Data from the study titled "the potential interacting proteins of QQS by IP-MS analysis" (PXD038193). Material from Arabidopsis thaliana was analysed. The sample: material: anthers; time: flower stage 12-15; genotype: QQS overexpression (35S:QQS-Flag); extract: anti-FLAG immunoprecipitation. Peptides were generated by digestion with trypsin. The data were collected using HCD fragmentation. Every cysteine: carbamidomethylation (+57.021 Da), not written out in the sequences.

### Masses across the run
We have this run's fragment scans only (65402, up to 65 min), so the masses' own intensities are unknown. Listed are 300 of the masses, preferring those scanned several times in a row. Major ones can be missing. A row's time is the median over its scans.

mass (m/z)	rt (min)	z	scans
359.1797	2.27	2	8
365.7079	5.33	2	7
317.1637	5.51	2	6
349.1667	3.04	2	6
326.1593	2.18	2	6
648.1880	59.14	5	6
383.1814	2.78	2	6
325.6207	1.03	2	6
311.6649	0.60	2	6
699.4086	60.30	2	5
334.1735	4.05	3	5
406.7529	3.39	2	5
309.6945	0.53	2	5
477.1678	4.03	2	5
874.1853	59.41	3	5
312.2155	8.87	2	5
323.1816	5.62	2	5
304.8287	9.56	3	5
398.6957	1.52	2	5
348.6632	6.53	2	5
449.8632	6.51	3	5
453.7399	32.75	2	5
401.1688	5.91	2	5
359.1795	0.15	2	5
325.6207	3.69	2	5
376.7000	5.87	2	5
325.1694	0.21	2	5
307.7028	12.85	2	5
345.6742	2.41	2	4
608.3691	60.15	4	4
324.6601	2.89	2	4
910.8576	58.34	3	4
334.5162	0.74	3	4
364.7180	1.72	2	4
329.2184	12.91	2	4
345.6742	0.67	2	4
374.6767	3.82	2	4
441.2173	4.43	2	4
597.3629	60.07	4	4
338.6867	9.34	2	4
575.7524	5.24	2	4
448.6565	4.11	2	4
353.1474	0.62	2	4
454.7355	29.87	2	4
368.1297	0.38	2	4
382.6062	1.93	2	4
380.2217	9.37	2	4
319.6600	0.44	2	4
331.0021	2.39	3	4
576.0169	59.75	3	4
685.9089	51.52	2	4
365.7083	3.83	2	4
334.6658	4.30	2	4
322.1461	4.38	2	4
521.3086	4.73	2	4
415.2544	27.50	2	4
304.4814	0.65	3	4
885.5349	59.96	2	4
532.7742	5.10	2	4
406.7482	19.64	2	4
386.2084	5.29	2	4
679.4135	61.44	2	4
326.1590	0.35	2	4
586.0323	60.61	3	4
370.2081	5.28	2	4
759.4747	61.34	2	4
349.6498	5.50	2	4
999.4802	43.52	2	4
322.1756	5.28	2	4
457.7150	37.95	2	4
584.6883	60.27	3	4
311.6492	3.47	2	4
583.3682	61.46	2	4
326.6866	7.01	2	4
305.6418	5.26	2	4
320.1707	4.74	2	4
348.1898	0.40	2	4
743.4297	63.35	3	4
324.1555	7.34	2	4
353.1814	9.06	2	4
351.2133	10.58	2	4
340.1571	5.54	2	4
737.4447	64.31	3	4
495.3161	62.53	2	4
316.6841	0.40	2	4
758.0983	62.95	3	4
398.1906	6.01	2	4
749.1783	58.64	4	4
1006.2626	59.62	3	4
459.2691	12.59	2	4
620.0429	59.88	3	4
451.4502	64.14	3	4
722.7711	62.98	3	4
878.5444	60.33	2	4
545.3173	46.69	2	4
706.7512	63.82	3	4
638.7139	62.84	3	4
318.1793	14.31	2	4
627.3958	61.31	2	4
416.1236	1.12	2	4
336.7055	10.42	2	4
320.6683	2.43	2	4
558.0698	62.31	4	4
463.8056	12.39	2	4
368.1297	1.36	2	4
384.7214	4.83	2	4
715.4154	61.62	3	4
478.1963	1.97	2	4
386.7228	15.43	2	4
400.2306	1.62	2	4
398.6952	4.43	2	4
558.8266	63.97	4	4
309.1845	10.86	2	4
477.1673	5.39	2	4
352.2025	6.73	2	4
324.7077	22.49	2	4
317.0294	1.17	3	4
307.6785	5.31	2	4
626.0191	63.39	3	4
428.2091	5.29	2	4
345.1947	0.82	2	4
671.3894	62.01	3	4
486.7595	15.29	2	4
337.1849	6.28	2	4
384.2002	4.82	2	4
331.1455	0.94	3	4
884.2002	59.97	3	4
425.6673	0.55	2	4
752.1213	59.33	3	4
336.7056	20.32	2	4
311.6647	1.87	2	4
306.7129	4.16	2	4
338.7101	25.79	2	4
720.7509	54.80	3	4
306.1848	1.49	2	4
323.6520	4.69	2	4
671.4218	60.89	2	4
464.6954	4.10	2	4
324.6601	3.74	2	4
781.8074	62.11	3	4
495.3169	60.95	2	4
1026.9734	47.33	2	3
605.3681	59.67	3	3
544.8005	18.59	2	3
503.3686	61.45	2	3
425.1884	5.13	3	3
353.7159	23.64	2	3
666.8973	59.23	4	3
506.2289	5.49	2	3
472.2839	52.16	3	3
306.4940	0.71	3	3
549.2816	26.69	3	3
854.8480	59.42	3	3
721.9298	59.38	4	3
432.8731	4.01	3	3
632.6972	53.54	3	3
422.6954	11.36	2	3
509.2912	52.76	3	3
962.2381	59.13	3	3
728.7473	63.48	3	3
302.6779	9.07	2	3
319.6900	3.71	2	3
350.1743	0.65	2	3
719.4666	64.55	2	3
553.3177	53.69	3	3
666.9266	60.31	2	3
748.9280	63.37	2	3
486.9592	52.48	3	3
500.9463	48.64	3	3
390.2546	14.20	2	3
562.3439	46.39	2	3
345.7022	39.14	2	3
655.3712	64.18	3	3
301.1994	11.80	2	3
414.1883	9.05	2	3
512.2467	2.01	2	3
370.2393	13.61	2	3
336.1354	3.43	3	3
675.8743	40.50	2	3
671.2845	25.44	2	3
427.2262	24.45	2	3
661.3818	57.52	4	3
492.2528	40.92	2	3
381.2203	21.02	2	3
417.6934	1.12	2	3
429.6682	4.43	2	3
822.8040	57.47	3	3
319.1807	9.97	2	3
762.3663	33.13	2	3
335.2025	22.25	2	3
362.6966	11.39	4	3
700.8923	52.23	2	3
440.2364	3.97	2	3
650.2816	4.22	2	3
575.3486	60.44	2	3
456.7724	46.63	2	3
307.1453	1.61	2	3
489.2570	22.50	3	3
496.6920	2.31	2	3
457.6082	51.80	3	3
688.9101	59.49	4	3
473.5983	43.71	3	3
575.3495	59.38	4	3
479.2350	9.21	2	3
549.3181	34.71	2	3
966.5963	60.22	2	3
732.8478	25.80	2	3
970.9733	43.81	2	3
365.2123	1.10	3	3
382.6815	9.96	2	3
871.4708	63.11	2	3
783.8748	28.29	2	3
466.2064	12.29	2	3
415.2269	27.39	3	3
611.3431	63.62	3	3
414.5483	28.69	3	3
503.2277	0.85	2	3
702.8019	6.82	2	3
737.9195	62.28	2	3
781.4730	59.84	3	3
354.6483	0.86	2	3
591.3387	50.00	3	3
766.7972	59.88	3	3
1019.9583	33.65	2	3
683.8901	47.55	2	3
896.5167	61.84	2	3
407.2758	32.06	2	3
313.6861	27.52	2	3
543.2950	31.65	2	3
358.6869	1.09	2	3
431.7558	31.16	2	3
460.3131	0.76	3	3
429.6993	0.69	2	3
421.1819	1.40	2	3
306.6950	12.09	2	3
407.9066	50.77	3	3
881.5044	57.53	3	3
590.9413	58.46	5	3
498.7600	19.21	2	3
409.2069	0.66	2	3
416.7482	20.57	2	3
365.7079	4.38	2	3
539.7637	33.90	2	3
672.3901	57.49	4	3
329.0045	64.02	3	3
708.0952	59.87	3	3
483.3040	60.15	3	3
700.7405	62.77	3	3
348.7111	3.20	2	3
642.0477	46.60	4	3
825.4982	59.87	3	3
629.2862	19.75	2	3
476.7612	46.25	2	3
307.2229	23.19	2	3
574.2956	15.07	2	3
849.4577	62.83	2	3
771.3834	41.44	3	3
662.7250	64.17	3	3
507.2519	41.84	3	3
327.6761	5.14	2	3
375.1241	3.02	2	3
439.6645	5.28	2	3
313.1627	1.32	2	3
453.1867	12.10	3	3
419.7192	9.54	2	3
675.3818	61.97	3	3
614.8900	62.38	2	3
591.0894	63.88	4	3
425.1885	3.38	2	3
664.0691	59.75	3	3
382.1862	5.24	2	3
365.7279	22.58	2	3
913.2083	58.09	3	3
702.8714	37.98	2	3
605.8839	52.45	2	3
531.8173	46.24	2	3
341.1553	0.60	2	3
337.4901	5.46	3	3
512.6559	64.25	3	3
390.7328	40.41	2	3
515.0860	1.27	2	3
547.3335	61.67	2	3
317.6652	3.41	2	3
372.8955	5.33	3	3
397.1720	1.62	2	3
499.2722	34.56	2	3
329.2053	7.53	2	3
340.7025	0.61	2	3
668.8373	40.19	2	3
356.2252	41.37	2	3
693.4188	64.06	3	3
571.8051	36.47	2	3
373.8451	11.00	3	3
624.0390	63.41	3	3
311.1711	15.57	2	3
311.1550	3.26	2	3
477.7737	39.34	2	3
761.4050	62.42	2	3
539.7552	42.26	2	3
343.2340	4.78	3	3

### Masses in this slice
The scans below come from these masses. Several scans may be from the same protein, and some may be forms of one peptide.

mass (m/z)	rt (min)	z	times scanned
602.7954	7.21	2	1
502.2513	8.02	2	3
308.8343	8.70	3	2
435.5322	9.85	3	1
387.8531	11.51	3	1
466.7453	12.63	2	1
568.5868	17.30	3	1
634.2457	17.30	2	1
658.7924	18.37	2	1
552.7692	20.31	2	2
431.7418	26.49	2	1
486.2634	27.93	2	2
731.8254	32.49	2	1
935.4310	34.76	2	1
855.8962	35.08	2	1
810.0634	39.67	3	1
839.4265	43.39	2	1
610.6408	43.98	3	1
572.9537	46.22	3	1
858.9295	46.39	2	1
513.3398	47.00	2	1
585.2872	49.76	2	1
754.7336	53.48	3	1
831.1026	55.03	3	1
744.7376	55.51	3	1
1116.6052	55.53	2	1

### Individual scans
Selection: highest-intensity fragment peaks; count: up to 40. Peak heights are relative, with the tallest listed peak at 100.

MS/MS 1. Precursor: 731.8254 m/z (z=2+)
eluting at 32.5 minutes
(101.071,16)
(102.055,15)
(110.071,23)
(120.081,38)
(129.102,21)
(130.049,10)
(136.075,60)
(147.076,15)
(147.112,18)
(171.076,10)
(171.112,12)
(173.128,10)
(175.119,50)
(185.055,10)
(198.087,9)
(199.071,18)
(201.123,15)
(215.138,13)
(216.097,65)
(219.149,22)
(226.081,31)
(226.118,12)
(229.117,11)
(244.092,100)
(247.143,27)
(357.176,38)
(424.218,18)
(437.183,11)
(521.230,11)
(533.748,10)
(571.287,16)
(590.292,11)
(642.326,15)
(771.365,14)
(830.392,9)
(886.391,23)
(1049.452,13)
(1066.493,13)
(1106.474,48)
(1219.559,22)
Proposed sequence: NELGYDEAFNYK (confidence 0.99)
Source protein: hypothetical protein (AT9943_LOCUS4695, A0A7G2E6P1)
Ion assignments: 102.055 (imm E) | 120.081 (imm F) | 129.102 (y(1)-H2O) | 136.075 (imm Y) | 147.112 (y(1)) | 171.112 (internal LG) | 216.097 (a(2)) | 226.081 (b(2)-H2O) | 244.092 (b(2)) | 357.176 (b(3)) | 424.218 (y(3)) | 571.287 (y(4)) | 642.326 (y(5)) | 771.365 (y(6)) | 886.391 (y(7)) | 1049.452 (y(8)) | 1106.474 (y(9)) | 1219.559 (y(10))

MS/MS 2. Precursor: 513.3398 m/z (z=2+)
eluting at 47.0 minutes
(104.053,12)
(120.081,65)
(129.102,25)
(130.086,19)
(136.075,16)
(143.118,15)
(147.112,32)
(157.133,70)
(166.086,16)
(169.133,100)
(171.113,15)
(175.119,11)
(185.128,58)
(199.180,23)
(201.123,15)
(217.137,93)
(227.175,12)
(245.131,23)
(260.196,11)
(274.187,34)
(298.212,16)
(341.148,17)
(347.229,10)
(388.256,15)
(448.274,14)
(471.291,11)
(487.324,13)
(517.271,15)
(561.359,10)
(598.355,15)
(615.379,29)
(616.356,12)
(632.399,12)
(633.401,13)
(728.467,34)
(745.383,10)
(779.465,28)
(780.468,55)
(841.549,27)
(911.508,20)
Proposed sequence: ALLLQVAGLK (confidence 0.99)
Source protein: ENHANCED DISEASE RESISTANCE protein (DUF1336) (At5g35180, F4JYC1)
Ion assignments: 129.102 (y(1)-H2O) | 130.086 (y(1)-NH3) | 147.112 (y(1)) | 157.133 (a(2)) | 185.128 (b(2)) | 260.196 (y(2)) | 298.212 (b(3)) | 388.256 (y(4)) | 487.324 (y(5)) | 598.355 (y(6)-NH3) | 615.379 (y(6)) | 728.467 (y(7)) | 841.549 (y(8))

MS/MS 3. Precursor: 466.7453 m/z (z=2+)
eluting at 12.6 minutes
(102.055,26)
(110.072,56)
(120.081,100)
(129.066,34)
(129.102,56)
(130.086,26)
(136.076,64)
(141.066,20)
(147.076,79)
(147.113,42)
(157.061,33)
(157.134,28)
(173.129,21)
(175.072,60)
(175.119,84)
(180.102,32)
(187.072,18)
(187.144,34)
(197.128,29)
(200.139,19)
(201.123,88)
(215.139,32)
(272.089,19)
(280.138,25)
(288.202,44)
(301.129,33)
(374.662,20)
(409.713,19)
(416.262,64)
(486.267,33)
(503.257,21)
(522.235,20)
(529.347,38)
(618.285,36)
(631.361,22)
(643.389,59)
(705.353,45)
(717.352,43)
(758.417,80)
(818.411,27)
Proposed sequence: SSDNLQLR (confidence 0.99)
Source protein: hypothetical protein (AT9943_LOCUS4695, A0A7G2E6P1)
Ion assignments: 147.076 (a(2)) | 157.061 (b(2)-H2O) | 175.072 (b(2)) | 175.119 (y(1)) | 272.089 (b(3)-H2O) | 288.202 (y(2)) | 416.262 (y(3)) | 529.347 (y(4)) | 643.389 (y(5)) | 758.417 (y(6))

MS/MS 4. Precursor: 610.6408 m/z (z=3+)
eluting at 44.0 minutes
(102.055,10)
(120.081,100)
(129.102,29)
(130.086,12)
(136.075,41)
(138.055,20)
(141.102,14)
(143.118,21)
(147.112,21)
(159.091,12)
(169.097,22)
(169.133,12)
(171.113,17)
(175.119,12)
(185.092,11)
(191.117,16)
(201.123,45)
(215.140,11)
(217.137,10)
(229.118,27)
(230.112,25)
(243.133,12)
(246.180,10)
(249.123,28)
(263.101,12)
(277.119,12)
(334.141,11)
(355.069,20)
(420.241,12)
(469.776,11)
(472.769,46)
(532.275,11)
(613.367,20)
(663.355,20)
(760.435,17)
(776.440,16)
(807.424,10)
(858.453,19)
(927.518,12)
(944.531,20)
Proposed sequence: SHLNESVPSFDLDLTR (confidence 0.60)
Source protein: ASCH domain-containing protein (At3g03320, A0A654F3P9), if the peptide is right
Ion assignments: 102.055 (imm E) | 120.081 (imm F) | 175.119 (y(1)) | 532.275 (y(9)++)

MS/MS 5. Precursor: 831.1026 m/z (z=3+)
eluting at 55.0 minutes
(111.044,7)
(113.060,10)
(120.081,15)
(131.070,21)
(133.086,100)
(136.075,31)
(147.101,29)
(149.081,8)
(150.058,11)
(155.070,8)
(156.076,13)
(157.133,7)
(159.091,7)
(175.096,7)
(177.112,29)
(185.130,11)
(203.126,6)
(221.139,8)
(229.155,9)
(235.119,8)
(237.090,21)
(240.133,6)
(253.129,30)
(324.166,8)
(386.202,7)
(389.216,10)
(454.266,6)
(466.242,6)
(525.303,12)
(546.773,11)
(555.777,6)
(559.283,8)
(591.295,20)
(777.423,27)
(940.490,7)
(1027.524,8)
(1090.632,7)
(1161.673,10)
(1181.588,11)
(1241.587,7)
Proposed sequence: FASGISM(ox)VTSLALAVSYPTLAAAPH (confidence 0.90)
Source protein: Large ribosomal subunit protein uL10y (RPP0B, Q42112) (or a close relative)
Ion assignments: 120.081 (imm F) | 136.075 (imm Y) | 156.076 (y(1)) | 235.119 (y(2)-H2O) | 240.133 (internal AAP) | 253.129 (y(2)) | 324.166 (y(3)) | 389.216 (y(8)++) | 454.266 (internal PTLAA) | 466.242 (y(5)) | 525.303 (internal PTLAAA) | 777.423 (y(8)) | 940.490 (y(9)) | 1027.524 (y(10)) | 1181.588 (b(12))

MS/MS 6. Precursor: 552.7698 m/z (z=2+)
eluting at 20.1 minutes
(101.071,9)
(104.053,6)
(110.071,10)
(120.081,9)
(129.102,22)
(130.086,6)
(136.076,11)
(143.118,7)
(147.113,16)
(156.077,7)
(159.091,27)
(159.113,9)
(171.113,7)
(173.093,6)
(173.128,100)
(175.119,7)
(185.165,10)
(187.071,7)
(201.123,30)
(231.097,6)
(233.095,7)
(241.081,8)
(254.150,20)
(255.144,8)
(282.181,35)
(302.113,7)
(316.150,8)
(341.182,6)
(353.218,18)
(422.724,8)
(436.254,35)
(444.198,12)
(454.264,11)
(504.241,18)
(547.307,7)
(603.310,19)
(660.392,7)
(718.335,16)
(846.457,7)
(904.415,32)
Proposed sequence: EEADLDTALK (confidence 0.90)
Source protein: hypothetical protein (AT9943_LOCUS4695, A0A7G2E6P1)
Ion assignments: 129.102 (y(1)-H2O) | 130.086 (y(1)-NH3) | 147.113 (y(1)) | 231.097 (a(2)) | 241.081 (b(2)-H2O) | 547.307 (y(5)) | 660.392 (y(6)) | 846.457 (y(8))

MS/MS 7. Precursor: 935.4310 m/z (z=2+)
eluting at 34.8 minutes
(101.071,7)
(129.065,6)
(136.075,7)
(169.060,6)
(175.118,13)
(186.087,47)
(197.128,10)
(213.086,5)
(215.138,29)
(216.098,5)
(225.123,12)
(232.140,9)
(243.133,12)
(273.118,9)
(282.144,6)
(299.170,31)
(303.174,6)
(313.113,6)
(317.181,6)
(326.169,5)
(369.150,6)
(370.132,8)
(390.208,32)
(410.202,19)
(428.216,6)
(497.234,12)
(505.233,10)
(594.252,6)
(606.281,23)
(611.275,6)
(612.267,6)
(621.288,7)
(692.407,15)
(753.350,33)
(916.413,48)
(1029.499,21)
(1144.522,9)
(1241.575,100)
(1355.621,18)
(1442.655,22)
Proposed sequence: EIGQSNPDIYFTDSAGR (confidence 0.99)
Source protein: Beta-amylase 2, chloroplastic (BAM2, O65258)
Ion assignments: 101.071 (imm Q) | 129.065 (internal AG) | 136.075 (imm Y) | 175.118 (y(1)) | 186.087 (internal GQ) | 213.086 (internal PD) | 215.138 (a(2)) | 216.098 (internal QS) | 225.123 (b(2)-H2O) | 232.140 (y(2)) | 243.133 (b(2)) | 273.118 (internal GQS) | 282.144 (b(3)-H2O) | 299.170 (internal IGQ) | 303.174 (y(3)) | 326.169 (internal PDI) | 390.208 (y(4)) | 410.202 (b(4)-H2O) | 428.216 (b(4)) | 497.234 (b(5)-H2O) | 505.233 (y(5)) | 606.281 (y(6)) | 611.275 (b(6)-H2O) | 612.267 (b(6)-NH3) | 621.288 (y(11)++) | 753.350 (y(7)) | 916.413 (y(8)) | 1029.499 (y(9)) | 1144.522 (y(10)) | 1241.575 (y(11)) | 1355.621 (y(12)) | 1442.655 (y(13))

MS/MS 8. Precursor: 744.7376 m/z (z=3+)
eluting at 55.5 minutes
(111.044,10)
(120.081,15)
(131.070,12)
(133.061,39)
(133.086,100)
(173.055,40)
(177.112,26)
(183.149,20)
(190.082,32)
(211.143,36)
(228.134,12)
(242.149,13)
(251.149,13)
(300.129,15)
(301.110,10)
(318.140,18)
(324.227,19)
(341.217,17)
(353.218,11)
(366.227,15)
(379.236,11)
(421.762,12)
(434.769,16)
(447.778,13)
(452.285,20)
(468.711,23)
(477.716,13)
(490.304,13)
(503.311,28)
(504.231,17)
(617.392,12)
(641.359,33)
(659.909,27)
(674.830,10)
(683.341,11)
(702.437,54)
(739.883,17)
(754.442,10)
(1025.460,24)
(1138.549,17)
Proposed sequence: IHSENTGNTAILNLLPLLQGN (confidence 0.99)
Source protein: Large ribosomal subunit protein uL10y (RPP0B, Q42112)
Ion assignments: 133.061 (y(1)) | 173.055 (y(2)-NH3) | 190.082 (y(2)) | 251.149 (b(2)) | 300.129 (y(3)-H2O) | 301.110 (y(3)-NH3) | 318.140 (y(3)) | 324.227 (internal LLP) | 341.217 (internal ILN) | 452.285 (internal PLLQ) | 468.711 (b(9)-H2O++) | 477.716 (b(9)++) | 504.231 (b(10)-H2O++) | 641.359 (y(6)) | 674.830 (b(13)-NH3++) | 683.341 (b(13)++) | 739.883 (b(14)++) | 754.442 (y(7)) | 1025.460 (b(10)) | 1138.549 (b(11))

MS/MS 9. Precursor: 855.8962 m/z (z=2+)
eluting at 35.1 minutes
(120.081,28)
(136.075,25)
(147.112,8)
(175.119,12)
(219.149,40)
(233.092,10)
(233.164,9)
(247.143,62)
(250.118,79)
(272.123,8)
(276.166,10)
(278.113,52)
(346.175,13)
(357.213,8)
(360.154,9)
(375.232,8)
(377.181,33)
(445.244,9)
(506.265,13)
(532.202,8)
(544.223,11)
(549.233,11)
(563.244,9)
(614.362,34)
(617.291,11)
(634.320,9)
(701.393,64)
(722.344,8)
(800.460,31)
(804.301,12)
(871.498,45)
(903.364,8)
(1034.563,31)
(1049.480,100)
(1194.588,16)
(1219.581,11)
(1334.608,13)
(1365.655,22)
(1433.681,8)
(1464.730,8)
Proposed sequence: NYVDGIPTETDMEVK (confidence 0.99)
Source protein: hypothetical protein (AT9943_LOCUS4695, A0A7G2E6P1)
Ion assignments: 136.075 (imm Y) | 147.112 (y(1)) | 250.118 (a(2)) | 272.123 (internal VDG) | 278.113 (b(2)) | 357.213 (y(3)-H2O) | 360.154 (b(3)-NH3) | 377.181 (b(3)) | 506.265 (y(4)) | 532.202 (b(5)-NH3) | 544.223 (internal PTETD) | 549.233 (b(5)) | 722.344 (y(6)) | 1049.480 (y(9)) | 1219.581 (y(11)) | 1334.608 (y(12)) | 1433.681 (y(13))
Probable second peptide in the scan: VFVGNCYAVSPAAVTR (2+), giving 175.119 (y(1)) | 247.143 (b(2)) | 276.166 (y(2)) | 375.232 (y(3)) | 614.362 (y(6)) | 701.393 (y(7)) | 800.460 (y(8)) | 871.498 (y(9)) | 1034.563 (y(10)) | 1194.588 (y(11)) | 1365.655 (y(13)) | 1464.730 (y(14))

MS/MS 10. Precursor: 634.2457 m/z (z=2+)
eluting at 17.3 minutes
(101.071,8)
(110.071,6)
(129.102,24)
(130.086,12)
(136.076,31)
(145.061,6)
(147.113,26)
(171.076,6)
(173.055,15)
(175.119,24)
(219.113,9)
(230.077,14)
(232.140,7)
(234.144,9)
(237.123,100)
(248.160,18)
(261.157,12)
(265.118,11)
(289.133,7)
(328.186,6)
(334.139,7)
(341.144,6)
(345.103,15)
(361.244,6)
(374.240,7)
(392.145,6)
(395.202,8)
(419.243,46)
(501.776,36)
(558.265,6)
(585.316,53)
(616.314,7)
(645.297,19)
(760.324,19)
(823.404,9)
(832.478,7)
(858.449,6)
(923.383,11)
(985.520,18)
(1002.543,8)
Proposed sequence: DGGDYDSYYGR (confidence 0.99)
Source protein: Beta-amylase 2, chloroplastic (BAM2, O65258)
Ion assignments: 136.076 (imm Y) | 145.061 (a(2)) | 173.055 (b(2)) | 175.119 (y(1)) | 230.077 (b(3)) | 232.140 (y(2)) | 345.103 (b(4)) | 395.202 (y(3)) | 558.265 (y(4)) | 645.297 (y(5)) | 760.324 (y(6)) | 923.383 (y(7))

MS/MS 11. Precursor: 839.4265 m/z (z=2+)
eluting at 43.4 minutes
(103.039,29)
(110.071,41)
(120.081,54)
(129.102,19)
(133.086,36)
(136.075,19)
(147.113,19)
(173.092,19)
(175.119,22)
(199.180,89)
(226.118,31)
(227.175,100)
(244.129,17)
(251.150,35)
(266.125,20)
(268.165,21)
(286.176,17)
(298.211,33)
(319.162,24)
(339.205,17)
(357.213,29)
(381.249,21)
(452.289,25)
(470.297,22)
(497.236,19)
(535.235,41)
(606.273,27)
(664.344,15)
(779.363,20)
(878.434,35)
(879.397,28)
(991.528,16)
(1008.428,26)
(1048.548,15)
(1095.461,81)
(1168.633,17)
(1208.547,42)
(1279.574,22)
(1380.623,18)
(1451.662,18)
Proposed sequence: LLATALSECLASEGDK (confidence 0.99)
Source protein: ASCH domain-containing protein (At3g03320, A0A654F3P9)
Ion assignments: 129.102 (y(1)-H2O) | 147.113 (y(1)) | 173.092 (internal AT) | 199.180 (a(2)) | 227.175 (b(2)) | 244.129 (y(2)-H2O) | 268.165 (internal LAT-H2O) | 286.176 (internal LAT) | 298.211 (b(3)) | 319.162 (y(3)) | 357.213 (internal LATA) | 381.249 (b(4)-H2O) | 452.289 (b(5)-H2O) | 470.297 (b(5)) | 535.235 (y(5)) | 606.273 (y(6)) | 879.397 (y(8)) | 1008.428 (y(9)) | 1095.461 (y(10)) | 1208.547 (y(11)) | 1279.574 (y(12)) | 1380.623 (y(13)) | 1451.662 (y(14))

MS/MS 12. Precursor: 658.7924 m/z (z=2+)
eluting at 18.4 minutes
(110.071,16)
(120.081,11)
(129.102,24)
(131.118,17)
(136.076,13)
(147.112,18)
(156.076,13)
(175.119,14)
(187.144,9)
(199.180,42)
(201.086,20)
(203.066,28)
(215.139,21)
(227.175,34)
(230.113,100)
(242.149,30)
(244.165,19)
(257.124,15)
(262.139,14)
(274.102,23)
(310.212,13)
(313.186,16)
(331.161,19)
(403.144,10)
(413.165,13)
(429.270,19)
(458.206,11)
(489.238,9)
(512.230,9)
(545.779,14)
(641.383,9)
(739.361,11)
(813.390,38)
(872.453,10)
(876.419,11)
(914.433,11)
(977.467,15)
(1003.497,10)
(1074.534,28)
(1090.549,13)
Proposed sequence: SDAETPSCLVTH (confidence 0.99)
Source protein: ENHANCED DISEASE RESISTANCE protein (DUF1336) (At5g35180, F4JYC1)
Ion assignments: 110.071 (imm H) | 156.076 (y(1)) | 203.066 (b(2)) | 257.124 (y(2)) | 274.102 (b(3)) | 403.144 (b(4)) | 458.206 (internal PSCL) | 813.390 (y(7)) | 914.433 (y(8))

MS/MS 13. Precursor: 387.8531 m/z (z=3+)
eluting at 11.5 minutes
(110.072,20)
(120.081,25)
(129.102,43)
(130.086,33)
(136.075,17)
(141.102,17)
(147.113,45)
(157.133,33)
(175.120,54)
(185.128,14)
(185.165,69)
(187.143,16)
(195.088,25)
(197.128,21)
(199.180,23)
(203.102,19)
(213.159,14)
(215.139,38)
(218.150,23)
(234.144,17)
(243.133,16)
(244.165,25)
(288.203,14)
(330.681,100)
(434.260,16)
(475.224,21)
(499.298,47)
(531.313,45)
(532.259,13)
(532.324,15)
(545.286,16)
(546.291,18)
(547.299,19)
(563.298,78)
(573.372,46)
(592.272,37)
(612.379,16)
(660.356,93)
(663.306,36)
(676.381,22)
Proposed sequence: IGHEYCNLR (confidence 0.25); or TLVCPGECPK with an M+1 precursor (confidence 0.15)
Another sequence also explains some of the peaks.
Source protein: ENHANCED DISEASE RESISTANCE protein (DUF1336) (At5g35180, F4JYC1), if the peptide is right
Ion assignments under the best match: 110.072 (imm H) | 136.075 (imm Y) | 175.120 (y(1)) | 288.203 (y(2))

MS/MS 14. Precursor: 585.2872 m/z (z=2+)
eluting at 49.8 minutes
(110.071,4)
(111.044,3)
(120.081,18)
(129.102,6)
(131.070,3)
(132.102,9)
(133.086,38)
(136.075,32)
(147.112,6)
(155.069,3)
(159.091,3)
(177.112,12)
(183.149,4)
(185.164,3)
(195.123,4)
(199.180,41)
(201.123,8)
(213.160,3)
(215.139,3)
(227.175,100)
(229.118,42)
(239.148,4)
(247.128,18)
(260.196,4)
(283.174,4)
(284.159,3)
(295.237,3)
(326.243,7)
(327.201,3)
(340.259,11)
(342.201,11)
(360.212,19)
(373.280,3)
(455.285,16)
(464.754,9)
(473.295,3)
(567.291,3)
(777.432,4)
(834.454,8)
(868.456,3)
Proposed sequence: DGYGPIAAMFK (confidence 0.90)
Source protein: Beta-amylase 2, chloroplastic (BAM2, O65258)
Ion assignments: 120.081 (imm F) | 129.102 (y(1)-H2O) | 136.075 (imm Y) | 147.112 (y(1)) | 567.291 (y(5)) | 777.432 (y(7)) | 834.454 (y(8))

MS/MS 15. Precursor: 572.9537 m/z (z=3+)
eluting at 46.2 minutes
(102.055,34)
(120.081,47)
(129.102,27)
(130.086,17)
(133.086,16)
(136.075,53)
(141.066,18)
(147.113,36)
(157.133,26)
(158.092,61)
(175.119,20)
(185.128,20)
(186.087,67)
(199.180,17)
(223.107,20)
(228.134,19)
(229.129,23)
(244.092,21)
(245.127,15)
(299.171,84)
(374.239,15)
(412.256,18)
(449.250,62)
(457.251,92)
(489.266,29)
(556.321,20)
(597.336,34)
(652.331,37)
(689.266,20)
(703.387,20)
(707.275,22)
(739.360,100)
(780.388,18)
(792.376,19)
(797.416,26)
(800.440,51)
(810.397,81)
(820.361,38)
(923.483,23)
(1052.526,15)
Proposed sequence: DFHGSYLPPFVPGQR (confidence 0.99)
Source protein: hypothetical protein (AT9943_LOCUS4695, A0A7G2E6P1)
Ion assignments: 120.081 (imm F) | 136.075 (imm Y) | 158.092 (y(1)-NH3) | 175.119 (y(1)) | 229.129 (y(4)++) | 449.250 (y(8)++) | 457.251 (y(4)) | 556.321 (y(5)) | 689.266 (b(6)-H2O) | 703.387 (y(6)) | 707.275 (b(6)) | 800.440 (y(7)) | 820.361 (b(7))

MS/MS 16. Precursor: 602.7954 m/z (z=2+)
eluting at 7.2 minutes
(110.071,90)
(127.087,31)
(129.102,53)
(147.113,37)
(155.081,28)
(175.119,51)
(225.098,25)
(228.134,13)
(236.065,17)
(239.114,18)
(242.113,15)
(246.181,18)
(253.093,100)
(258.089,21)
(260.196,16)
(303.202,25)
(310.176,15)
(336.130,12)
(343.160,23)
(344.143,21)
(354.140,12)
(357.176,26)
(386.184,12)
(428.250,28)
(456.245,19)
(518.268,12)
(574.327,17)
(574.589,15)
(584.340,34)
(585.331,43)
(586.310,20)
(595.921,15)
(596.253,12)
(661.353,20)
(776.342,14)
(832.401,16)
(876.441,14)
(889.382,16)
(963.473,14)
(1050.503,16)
Proposed sequence: GPSSSQSPTASAK (confidence 0.99)
Source protein: Uncharacterized protein (C24_LOCUS13339, A0A5S9XE43)
Ion assignments: 127.087 (a(2)) | 129.102 (y(1)-H2O) | 147.113 (y(1)) | 155.081 (b(2)) | 242.113 (b(3)) | 661.353 (y(7)) | 876.441 (y(9)) | 963.473 (y(10)) | 1050.503 (y(11))

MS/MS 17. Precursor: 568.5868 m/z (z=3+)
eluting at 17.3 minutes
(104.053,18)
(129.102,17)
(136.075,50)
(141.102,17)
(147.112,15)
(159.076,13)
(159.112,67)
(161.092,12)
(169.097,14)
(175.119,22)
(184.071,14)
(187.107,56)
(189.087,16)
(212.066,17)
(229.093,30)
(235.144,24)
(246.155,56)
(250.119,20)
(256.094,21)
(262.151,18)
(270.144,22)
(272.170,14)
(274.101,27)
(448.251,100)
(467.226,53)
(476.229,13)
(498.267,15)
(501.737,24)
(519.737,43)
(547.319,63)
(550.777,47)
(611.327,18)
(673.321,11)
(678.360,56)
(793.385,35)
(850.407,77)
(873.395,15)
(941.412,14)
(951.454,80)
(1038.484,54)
Proposed sequence: NNMEDPTYQHIDAR (confidence 0.90)
Source protein: Thiosulfate/3-mercaptopyruvate sulfurtransferase 1, mitochondrial (STR1, O64530)
Ion assignments: 104.053 (imm M) | 136.075 (imm Y) | 175.119 (y(1)) | 212.066 (b(2)-NH3) | 229.093 (b(2)) | 246.155 (y(2)) | 550.777 (y(9)++) | 611.327 (y(5))
Probable second peptide in the scan: VSTGDMVSVSR (2+), giving 187.107 (b(2)) | 262.151 (y(2)) | 448.251 (y(4)) | 547.319 (y(5)) | 678.360 (y(6)) | 793.385 (y(7)) | 850.407 (y(8)) | 951.454 (y(9)) | 1038.484 (y(10))

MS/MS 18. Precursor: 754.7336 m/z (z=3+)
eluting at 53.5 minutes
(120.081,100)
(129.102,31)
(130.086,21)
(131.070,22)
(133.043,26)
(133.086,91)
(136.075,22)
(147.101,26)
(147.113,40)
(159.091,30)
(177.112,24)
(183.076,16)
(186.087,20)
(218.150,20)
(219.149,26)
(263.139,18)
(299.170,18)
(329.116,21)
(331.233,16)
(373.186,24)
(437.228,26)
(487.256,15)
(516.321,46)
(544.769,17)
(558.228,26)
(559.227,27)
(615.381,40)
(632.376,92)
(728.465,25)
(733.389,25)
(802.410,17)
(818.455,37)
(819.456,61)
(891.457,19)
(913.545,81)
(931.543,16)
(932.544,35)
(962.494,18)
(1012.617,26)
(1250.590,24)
Proposed sequence: KGDSVFVSAACGAVGQLVGQLAK (confidence 0.99)
Source protein: hypothetical protein (AT9943_LOCUS4695, A0A7G2E6P1)
Ion assignments: 120.081 (imm F) | 129.102 (y(1)-H2O) | 130.086 (y(1)-NH3) | 133.043 (imm C(cam)) | 147.113 (y(1)) | 186.087 (internal GQ) | 218.150 (y(2)) | 299.170 (internal GQL) | 331.233 (y(3)) | 437.228 (b(9)-H2O++) | 487.256 (b(5)) | 516.321 (y(5)) | 615.381 (y(6)) | 728.465 (y(7)) | 733.389 (b(7)) | 802.410 (b(8)-H2O) | 891.457 (b(9)) | 913.545 (y(9)) | 962.494 (b(10)) | 1012.617 (y(10)) | 1250.590 (b(13))

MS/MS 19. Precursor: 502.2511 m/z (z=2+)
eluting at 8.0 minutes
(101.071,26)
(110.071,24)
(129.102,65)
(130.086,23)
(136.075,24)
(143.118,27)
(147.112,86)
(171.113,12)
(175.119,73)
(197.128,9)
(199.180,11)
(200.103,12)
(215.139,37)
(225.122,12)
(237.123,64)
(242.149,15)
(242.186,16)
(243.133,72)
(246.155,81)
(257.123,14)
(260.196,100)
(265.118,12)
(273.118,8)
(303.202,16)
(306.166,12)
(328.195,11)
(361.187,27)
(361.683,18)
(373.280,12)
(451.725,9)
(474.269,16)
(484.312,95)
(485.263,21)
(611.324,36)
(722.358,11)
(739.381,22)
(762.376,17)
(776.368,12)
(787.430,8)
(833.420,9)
Compared with scan 17, the neutral mass is about 700.25 Da lighter. Recurring here: that scan's y(1), y(2) and y(5).
Proposed sequence: TYQHIDAR (confidence 0.99)
Source protein: Thiosulfate/3-mercaptopyruvate sulfurtransferase 1, mitochondrial (STR1, O64530) (or a close relative)
Ion assignments: 101.071 (imm Q) | 110.071 (imm H) | 136.075 (imm Y) | 175.119 (y(1)) | 237.123 (a(2)) | 246.155 (y(2)) | 265.118 (b(2)) | 306.166 (y(5)++) | 361.187 (y(3)) | 361.683 (y(6)-NH3++) | 451.725 (y(7)++) | 474.269 (y(4)) | 611.324 (y(5)) | 722.358 (y(6)-NH3) | 739.381 (y(6))

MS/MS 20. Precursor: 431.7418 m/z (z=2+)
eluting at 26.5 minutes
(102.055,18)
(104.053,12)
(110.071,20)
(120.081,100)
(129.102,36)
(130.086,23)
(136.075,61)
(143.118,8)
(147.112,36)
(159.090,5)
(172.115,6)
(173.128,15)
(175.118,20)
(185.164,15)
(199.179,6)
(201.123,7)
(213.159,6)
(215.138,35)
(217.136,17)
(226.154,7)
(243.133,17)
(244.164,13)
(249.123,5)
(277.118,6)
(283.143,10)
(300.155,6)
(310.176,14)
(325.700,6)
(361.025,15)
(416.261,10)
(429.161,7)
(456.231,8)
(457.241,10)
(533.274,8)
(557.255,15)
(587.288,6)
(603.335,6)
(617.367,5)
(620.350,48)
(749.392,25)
Proposed sequence: IEGFGLAR (confidence 0.98)
Source protein: hypothetical protein (AT9943_LOCUS4695, A0A7G2E6P1)
Ion assignments: 102.055 (imm E) | 120.081 (imm F) | 175.118 (y(1)) | 215.138 (a(2)) | 243.133 (b(2)) | 300.155 (b(3)) | 416.261 (y(4)) | 620.350 (y(6)) | 749.392 (y(7))

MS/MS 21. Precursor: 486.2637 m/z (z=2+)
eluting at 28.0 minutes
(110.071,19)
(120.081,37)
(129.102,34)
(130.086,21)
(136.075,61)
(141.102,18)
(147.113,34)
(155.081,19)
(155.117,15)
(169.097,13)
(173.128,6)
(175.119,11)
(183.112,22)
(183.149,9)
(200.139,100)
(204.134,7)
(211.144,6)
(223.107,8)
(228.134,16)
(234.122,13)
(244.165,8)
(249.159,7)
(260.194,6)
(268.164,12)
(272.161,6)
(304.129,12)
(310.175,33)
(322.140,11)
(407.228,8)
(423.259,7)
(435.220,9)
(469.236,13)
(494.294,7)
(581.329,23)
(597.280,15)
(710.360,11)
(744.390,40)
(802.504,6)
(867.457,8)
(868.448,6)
Proposed sequence: NLYSAIYK (confidence 0.99)
Source protein: hypothetical protein (AT9943_LOCUS4695, A0A7G2E6P1)
Ion assignments: 129.102 (y(1)-H2O) | 130.086 (y(1)-NH3) | 136.075 (imm Y) | 147.113 (y(1)) | 200.139 (a(2)) | 228.134 (b(2)) | 272.161 (internal SAI) | 304.129 (internal YSA-H2O) | 310.175 (y(2)) | 322.140 (internal YSA) | 423.259 (y(3)) | 435.220 (internal LYSA) | 494.294 (y(4)) | 581.329 (y(5)) | 744.390 (y(6))

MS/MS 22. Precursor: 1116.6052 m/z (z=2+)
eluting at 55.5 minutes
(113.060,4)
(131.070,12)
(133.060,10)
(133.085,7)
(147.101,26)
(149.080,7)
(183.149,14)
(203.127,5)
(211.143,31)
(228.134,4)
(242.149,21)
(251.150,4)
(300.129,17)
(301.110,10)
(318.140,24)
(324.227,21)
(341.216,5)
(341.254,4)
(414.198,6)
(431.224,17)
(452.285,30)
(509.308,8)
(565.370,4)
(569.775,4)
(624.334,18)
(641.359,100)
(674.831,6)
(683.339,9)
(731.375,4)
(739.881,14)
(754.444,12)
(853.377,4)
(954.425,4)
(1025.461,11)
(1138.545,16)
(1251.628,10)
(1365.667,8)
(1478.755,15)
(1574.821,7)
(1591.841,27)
The same neutral mass as scan 8, at another charge and at about the same time. Shared peaks include that scan's b(10), b(11), b(13)++, b(14)++, y(1), y(3), y(6) and y(7).
Proposed sequence: IHSENTGNTAILNLLPLLQGN (confidence 0.99)
Source protein: Large ribosomal subunit protein uL10y (RPP0B, Q42112)
Ion assignments: 133.060 (y(1)) | 183.149 (internal LP-CO) | 211.143 (internal LP) | 228.134 (internal LN) | 242.149 (internal LQ) | 251.150 (b(2)) | 300.129 (y(3)-H2O) | 301.110 (y(3)-NH3) | 318.140 (y(3)) | 324.227 (internal LLP) | 341.216 (internal ILN) | 414.198 (y(4)-NH3) | 431.224 (y(4)) | 452.285 (internal PLLQ) | 509.308 (internal PLLQG) | 569.775 (b(11)++) | 624.334 (y(6)-NH3) | 641.359 (y(6)) | 674.831 (b(13)-NH3++) | 683.339 (b(13)++) | 731.375 (b(14)-NH3++) | 739.881 (b(14)++) | 754.444 (y(7)) | 853.377 (b(8)) | 954.425 (b(9)) | 1025.461 (b(10)) | 1138.545 (b(11)) | 1251.628 (b(12)) | 1365.667 (b(13)) | 1478.755 (b(14)) | 1574.821 (b(15)-NH3) | 1591.841 (b(15))

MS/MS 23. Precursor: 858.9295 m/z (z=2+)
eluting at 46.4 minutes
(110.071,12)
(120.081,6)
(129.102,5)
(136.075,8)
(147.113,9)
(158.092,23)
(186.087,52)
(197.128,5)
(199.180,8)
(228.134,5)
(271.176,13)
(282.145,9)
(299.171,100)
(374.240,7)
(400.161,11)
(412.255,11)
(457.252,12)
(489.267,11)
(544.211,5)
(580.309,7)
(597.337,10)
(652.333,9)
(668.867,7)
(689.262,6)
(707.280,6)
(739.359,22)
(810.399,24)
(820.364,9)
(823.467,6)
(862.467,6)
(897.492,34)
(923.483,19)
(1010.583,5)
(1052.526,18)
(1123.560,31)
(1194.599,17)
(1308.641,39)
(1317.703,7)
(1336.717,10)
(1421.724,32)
Same neutral mass as scan 15, at another charge and at about the same time. The peaks in common include that scan's b(6), b(7) and y(4).
Proposed sequence: DFHGSYLPPFVPGQR (confidence 0.90)
Source protein: hypothetical protein (AT9943_LOCUS4695, A0A7G2E6P1)
Ion assignments: 110.071 (imm H) | 120.081 (imm F) | 136.075 (imm Y) | 158.092 (y(1)-NH3) | 400.161 (b(3)) | 457.252 (y(4)) | 544.211 (b(5)) | 689.262 (b(6)-H2O) | 707.280 (b(6)) | 820.364 (b(7)) | 897.492 (y(8)) | 1010.583 (y(9)) | 1317.703 (y(12))

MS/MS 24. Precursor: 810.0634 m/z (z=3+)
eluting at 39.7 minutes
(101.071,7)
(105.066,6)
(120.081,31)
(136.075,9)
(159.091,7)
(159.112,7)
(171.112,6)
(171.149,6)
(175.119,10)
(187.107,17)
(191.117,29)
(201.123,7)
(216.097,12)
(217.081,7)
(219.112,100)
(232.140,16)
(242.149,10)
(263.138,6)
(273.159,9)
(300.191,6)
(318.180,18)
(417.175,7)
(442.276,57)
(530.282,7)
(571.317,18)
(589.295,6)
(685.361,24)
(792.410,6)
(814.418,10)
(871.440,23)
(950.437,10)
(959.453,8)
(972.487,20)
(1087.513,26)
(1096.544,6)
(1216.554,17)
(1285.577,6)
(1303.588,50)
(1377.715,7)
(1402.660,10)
Proposed sequence: TPGGYIPQQFENPANPEIHYR (confidence 0.60)
Source protein: Bifunctional L-3-cyanoalanine synthase/cysteine synthase D2 (CYSD2, Q9SXS7), if the peptide is right
Ion assignments: 101.071 (imm Q) | 120.081 (imm F) | 136.075 (imm Y) | 171.112 (a(2)) | 175.119 (y(1)) | 589.295 (b(6)) | 814.418 (b(8)) | 1096.544 (y(9))
Probable second peptide in the scan: FAVSEDTWNEPLGR (2+), giving 219.112 (b(2)) | 232.140 (y(2)) | 318.180 (b(3)) | 442.276 (y(4)) | 571.317 (y(5)) | 685.361 (y(6)) | 871.440 (y(7)) | 972.487 (y(8)) | 1087.513 (y(9)) | 1216.554 (y(10)) | 1303.588 (y(11)) | 1402.660 (y(12))

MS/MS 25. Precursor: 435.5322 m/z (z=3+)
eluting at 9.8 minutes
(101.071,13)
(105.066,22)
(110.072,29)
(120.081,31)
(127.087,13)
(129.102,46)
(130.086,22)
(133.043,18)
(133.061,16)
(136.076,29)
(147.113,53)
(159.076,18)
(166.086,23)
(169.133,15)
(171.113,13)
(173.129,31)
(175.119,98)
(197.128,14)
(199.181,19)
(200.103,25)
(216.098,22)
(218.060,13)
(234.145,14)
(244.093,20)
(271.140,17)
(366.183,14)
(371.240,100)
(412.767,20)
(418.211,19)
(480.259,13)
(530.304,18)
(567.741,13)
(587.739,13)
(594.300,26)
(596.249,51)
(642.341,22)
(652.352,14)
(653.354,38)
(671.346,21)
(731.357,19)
Proposed sequence: IGCNEHNFASR (confidence 0.99)
Source protein: At3g15680 (At3g15680, Q9LW11)
Ion assignments: 110.072 (imm H) | 120.081 (imm F) | 133.043 (imm C(cam)) | 171.113 (b(2)) | 175.119 (y(1)) | 366.183 (y(6)++) | 480.259 (y(4)) | 567.741 (y(9)++) | 587.739 (y(10)-NH3++) | 594.300 (y(5)) | 596.249 (y(10)++) | 731.357 (y(6))

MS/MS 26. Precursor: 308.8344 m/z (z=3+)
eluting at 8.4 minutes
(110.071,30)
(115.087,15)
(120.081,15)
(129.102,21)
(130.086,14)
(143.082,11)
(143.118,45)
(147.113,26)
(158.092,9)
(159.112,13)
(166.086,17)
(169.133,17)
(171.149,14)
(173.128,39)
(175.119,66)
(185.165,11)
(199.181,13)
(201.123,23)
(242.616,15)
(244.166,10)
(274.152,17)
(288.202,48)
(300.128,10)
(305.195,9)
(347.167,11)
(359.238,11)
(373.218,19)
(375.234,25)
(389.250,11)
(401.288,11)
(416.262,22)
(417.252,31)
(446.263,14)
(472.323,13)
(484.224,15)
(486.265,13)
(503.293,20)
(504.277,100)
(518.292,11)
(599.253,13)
Proposed sequence: VLIDHGDR (confidence 0.98)
Source protein: Beta-amylase 2, chloroplastic (BAM2, O65258)
Ion assignments: 110.071 (imm H) | 158.092 (y(1)-NH3) | 175.119 (y(1)) | 185.165 (a(2)) | 242.616 (y(4)++) | 300.128 (y(5)++) | 347.167 (y(3)) | 484.224 (y(4)) | 599.253 (y(5))

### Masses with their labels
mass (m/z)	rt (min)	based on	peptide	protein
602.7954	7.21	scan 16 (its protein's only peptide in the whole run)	GPSSSQSPTASAK	Uncharacterized protein (A0A5S9XE43) (rests on one peptide)
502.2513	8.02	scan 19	TYQHIDAR	STR1 (or a close relative)
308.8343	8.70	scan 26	VLIDHGDR	BAM2
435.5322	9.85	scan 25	IGCNEHNFASR	At3g15680 (Q9LW11)
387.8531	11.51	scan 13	IGHEYCNLR (only a guess)	ENHANCED DISEASE RESISTANCE protein (DUF1336) (F4JYC1), if the peptide is right
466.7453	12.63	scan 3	SSDNLQLR	hypothetical protein (A0A7G2E6P1)
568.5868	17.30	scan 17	NNMEDPTYQHIDAR	STR1
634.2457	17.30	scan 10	DGGDYDSYYGR	BAM2
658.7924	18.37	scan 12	SDAETPSCLVTH	ENHANCED DISEASE RESISTANCE protein (DUF1336) (F4JYC1)
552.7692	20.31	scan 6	EEADLDTALK	hypothetical protein (A0A7G2E6P1)
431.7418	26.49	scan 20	IEGFGLAR	hypothetical protein (A0A7G2E6P1)
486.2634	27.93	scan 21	NLYSAIYK	hypothetical protein (A0A7G2E6P1)
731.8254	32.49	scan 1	NELGYDEAFNYK	hypothetical protein (A0A7G2E6P1)
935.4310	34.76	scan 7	EIGQSNPDIYFTDSAGR	BAM2
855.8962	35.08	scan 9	NYVDGIPTETDMEVK	hypothetical protein (A0A7G2E6P1)
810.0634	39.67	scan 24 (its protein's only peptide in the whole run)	TPGGYIPQQFENPANPEIHYR (uncertain)	CYSD2, if the peptide is right (rests on one peptide)
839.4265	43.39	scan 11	LLATALSECLASEGDK	ASCH domain-containing protein (A0A654F3P9)
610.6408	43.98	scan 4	SHLNESVPSFDLDLTR (uncertain)	ASCH domain-containing protein (A0A654F3P9), if the peptide is right
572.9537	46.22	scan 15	DFHGSYLPPFVPGQR	hypothetical protein (A0A7G2E6P1)
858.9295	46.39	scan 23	DFHGSYLPPFVPGQR	hypothetical protein (A0A7G2E6P1)
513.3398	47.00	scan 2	ALLLQVAGLK	ENHANCED DISEASE RESISTANCE protein (DUF1336) (F4JYC1)
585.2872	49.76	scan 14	DGYGPIAAMFK	BAM2
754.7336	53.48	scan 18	KGDSVFVSAACGAVGQLVGQLAK	hypothetical protein (A0A7G2E6P1)
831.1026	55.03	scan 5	FASGISM(ox)VTSLALAVSYPTLAAAPH	RPP0B (or a close relative)
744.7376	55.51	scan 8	IHSENTGNTAILNLLPLLQGN	RPP0B
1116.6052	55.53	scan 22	IHSENTGNTAILNLLPLLQGN	RPP0B

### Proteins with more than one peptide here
- Scans 1, 3, 6, 9, 15, 18, 20, 21 and 23: 8 peptides of hypothetical protein (AT9943_LOCUS4695, A0A7G2E6P1). These scans cover residues 16-30, 65-87, 116-123, 159-181, 202-223 and 275-282 of its 841 residues.
- Scans 2 and 12: 2 peptides of ENHANCED DISEASE RESISTANCE protein (DUF1336) (At5g35180, F4JYC1). These scans cover residues 424-435 and 462-471 of its 811 residues. Scan 13 may belong here too.
- Scans 5, 8 and 22: 2 peptides of Large ribosomal subunit protein uL10y (RPP0B, Q42112). These scans cover residues 67-87 and 217-241 of its 320 residues. 1 of the peptides could also come from a close relative.
- Scans 7, 10, 14 and 26: 4 peptides of Beta-amylase 2, chloroplastic (BAM2, O65258). These scans cover residues 196-212, 334-344, 353-360 and 405-415 of its 542 residues.
- Scans 17 and 19: 2 peptides of Thiosulfate/3-mercaptopyruvate sulfurtransferase 1, mitochondrial (STR1, O64530). These scans cover residues 256-269 of its 379 residues. 1 of the peptides could also come from a close relative.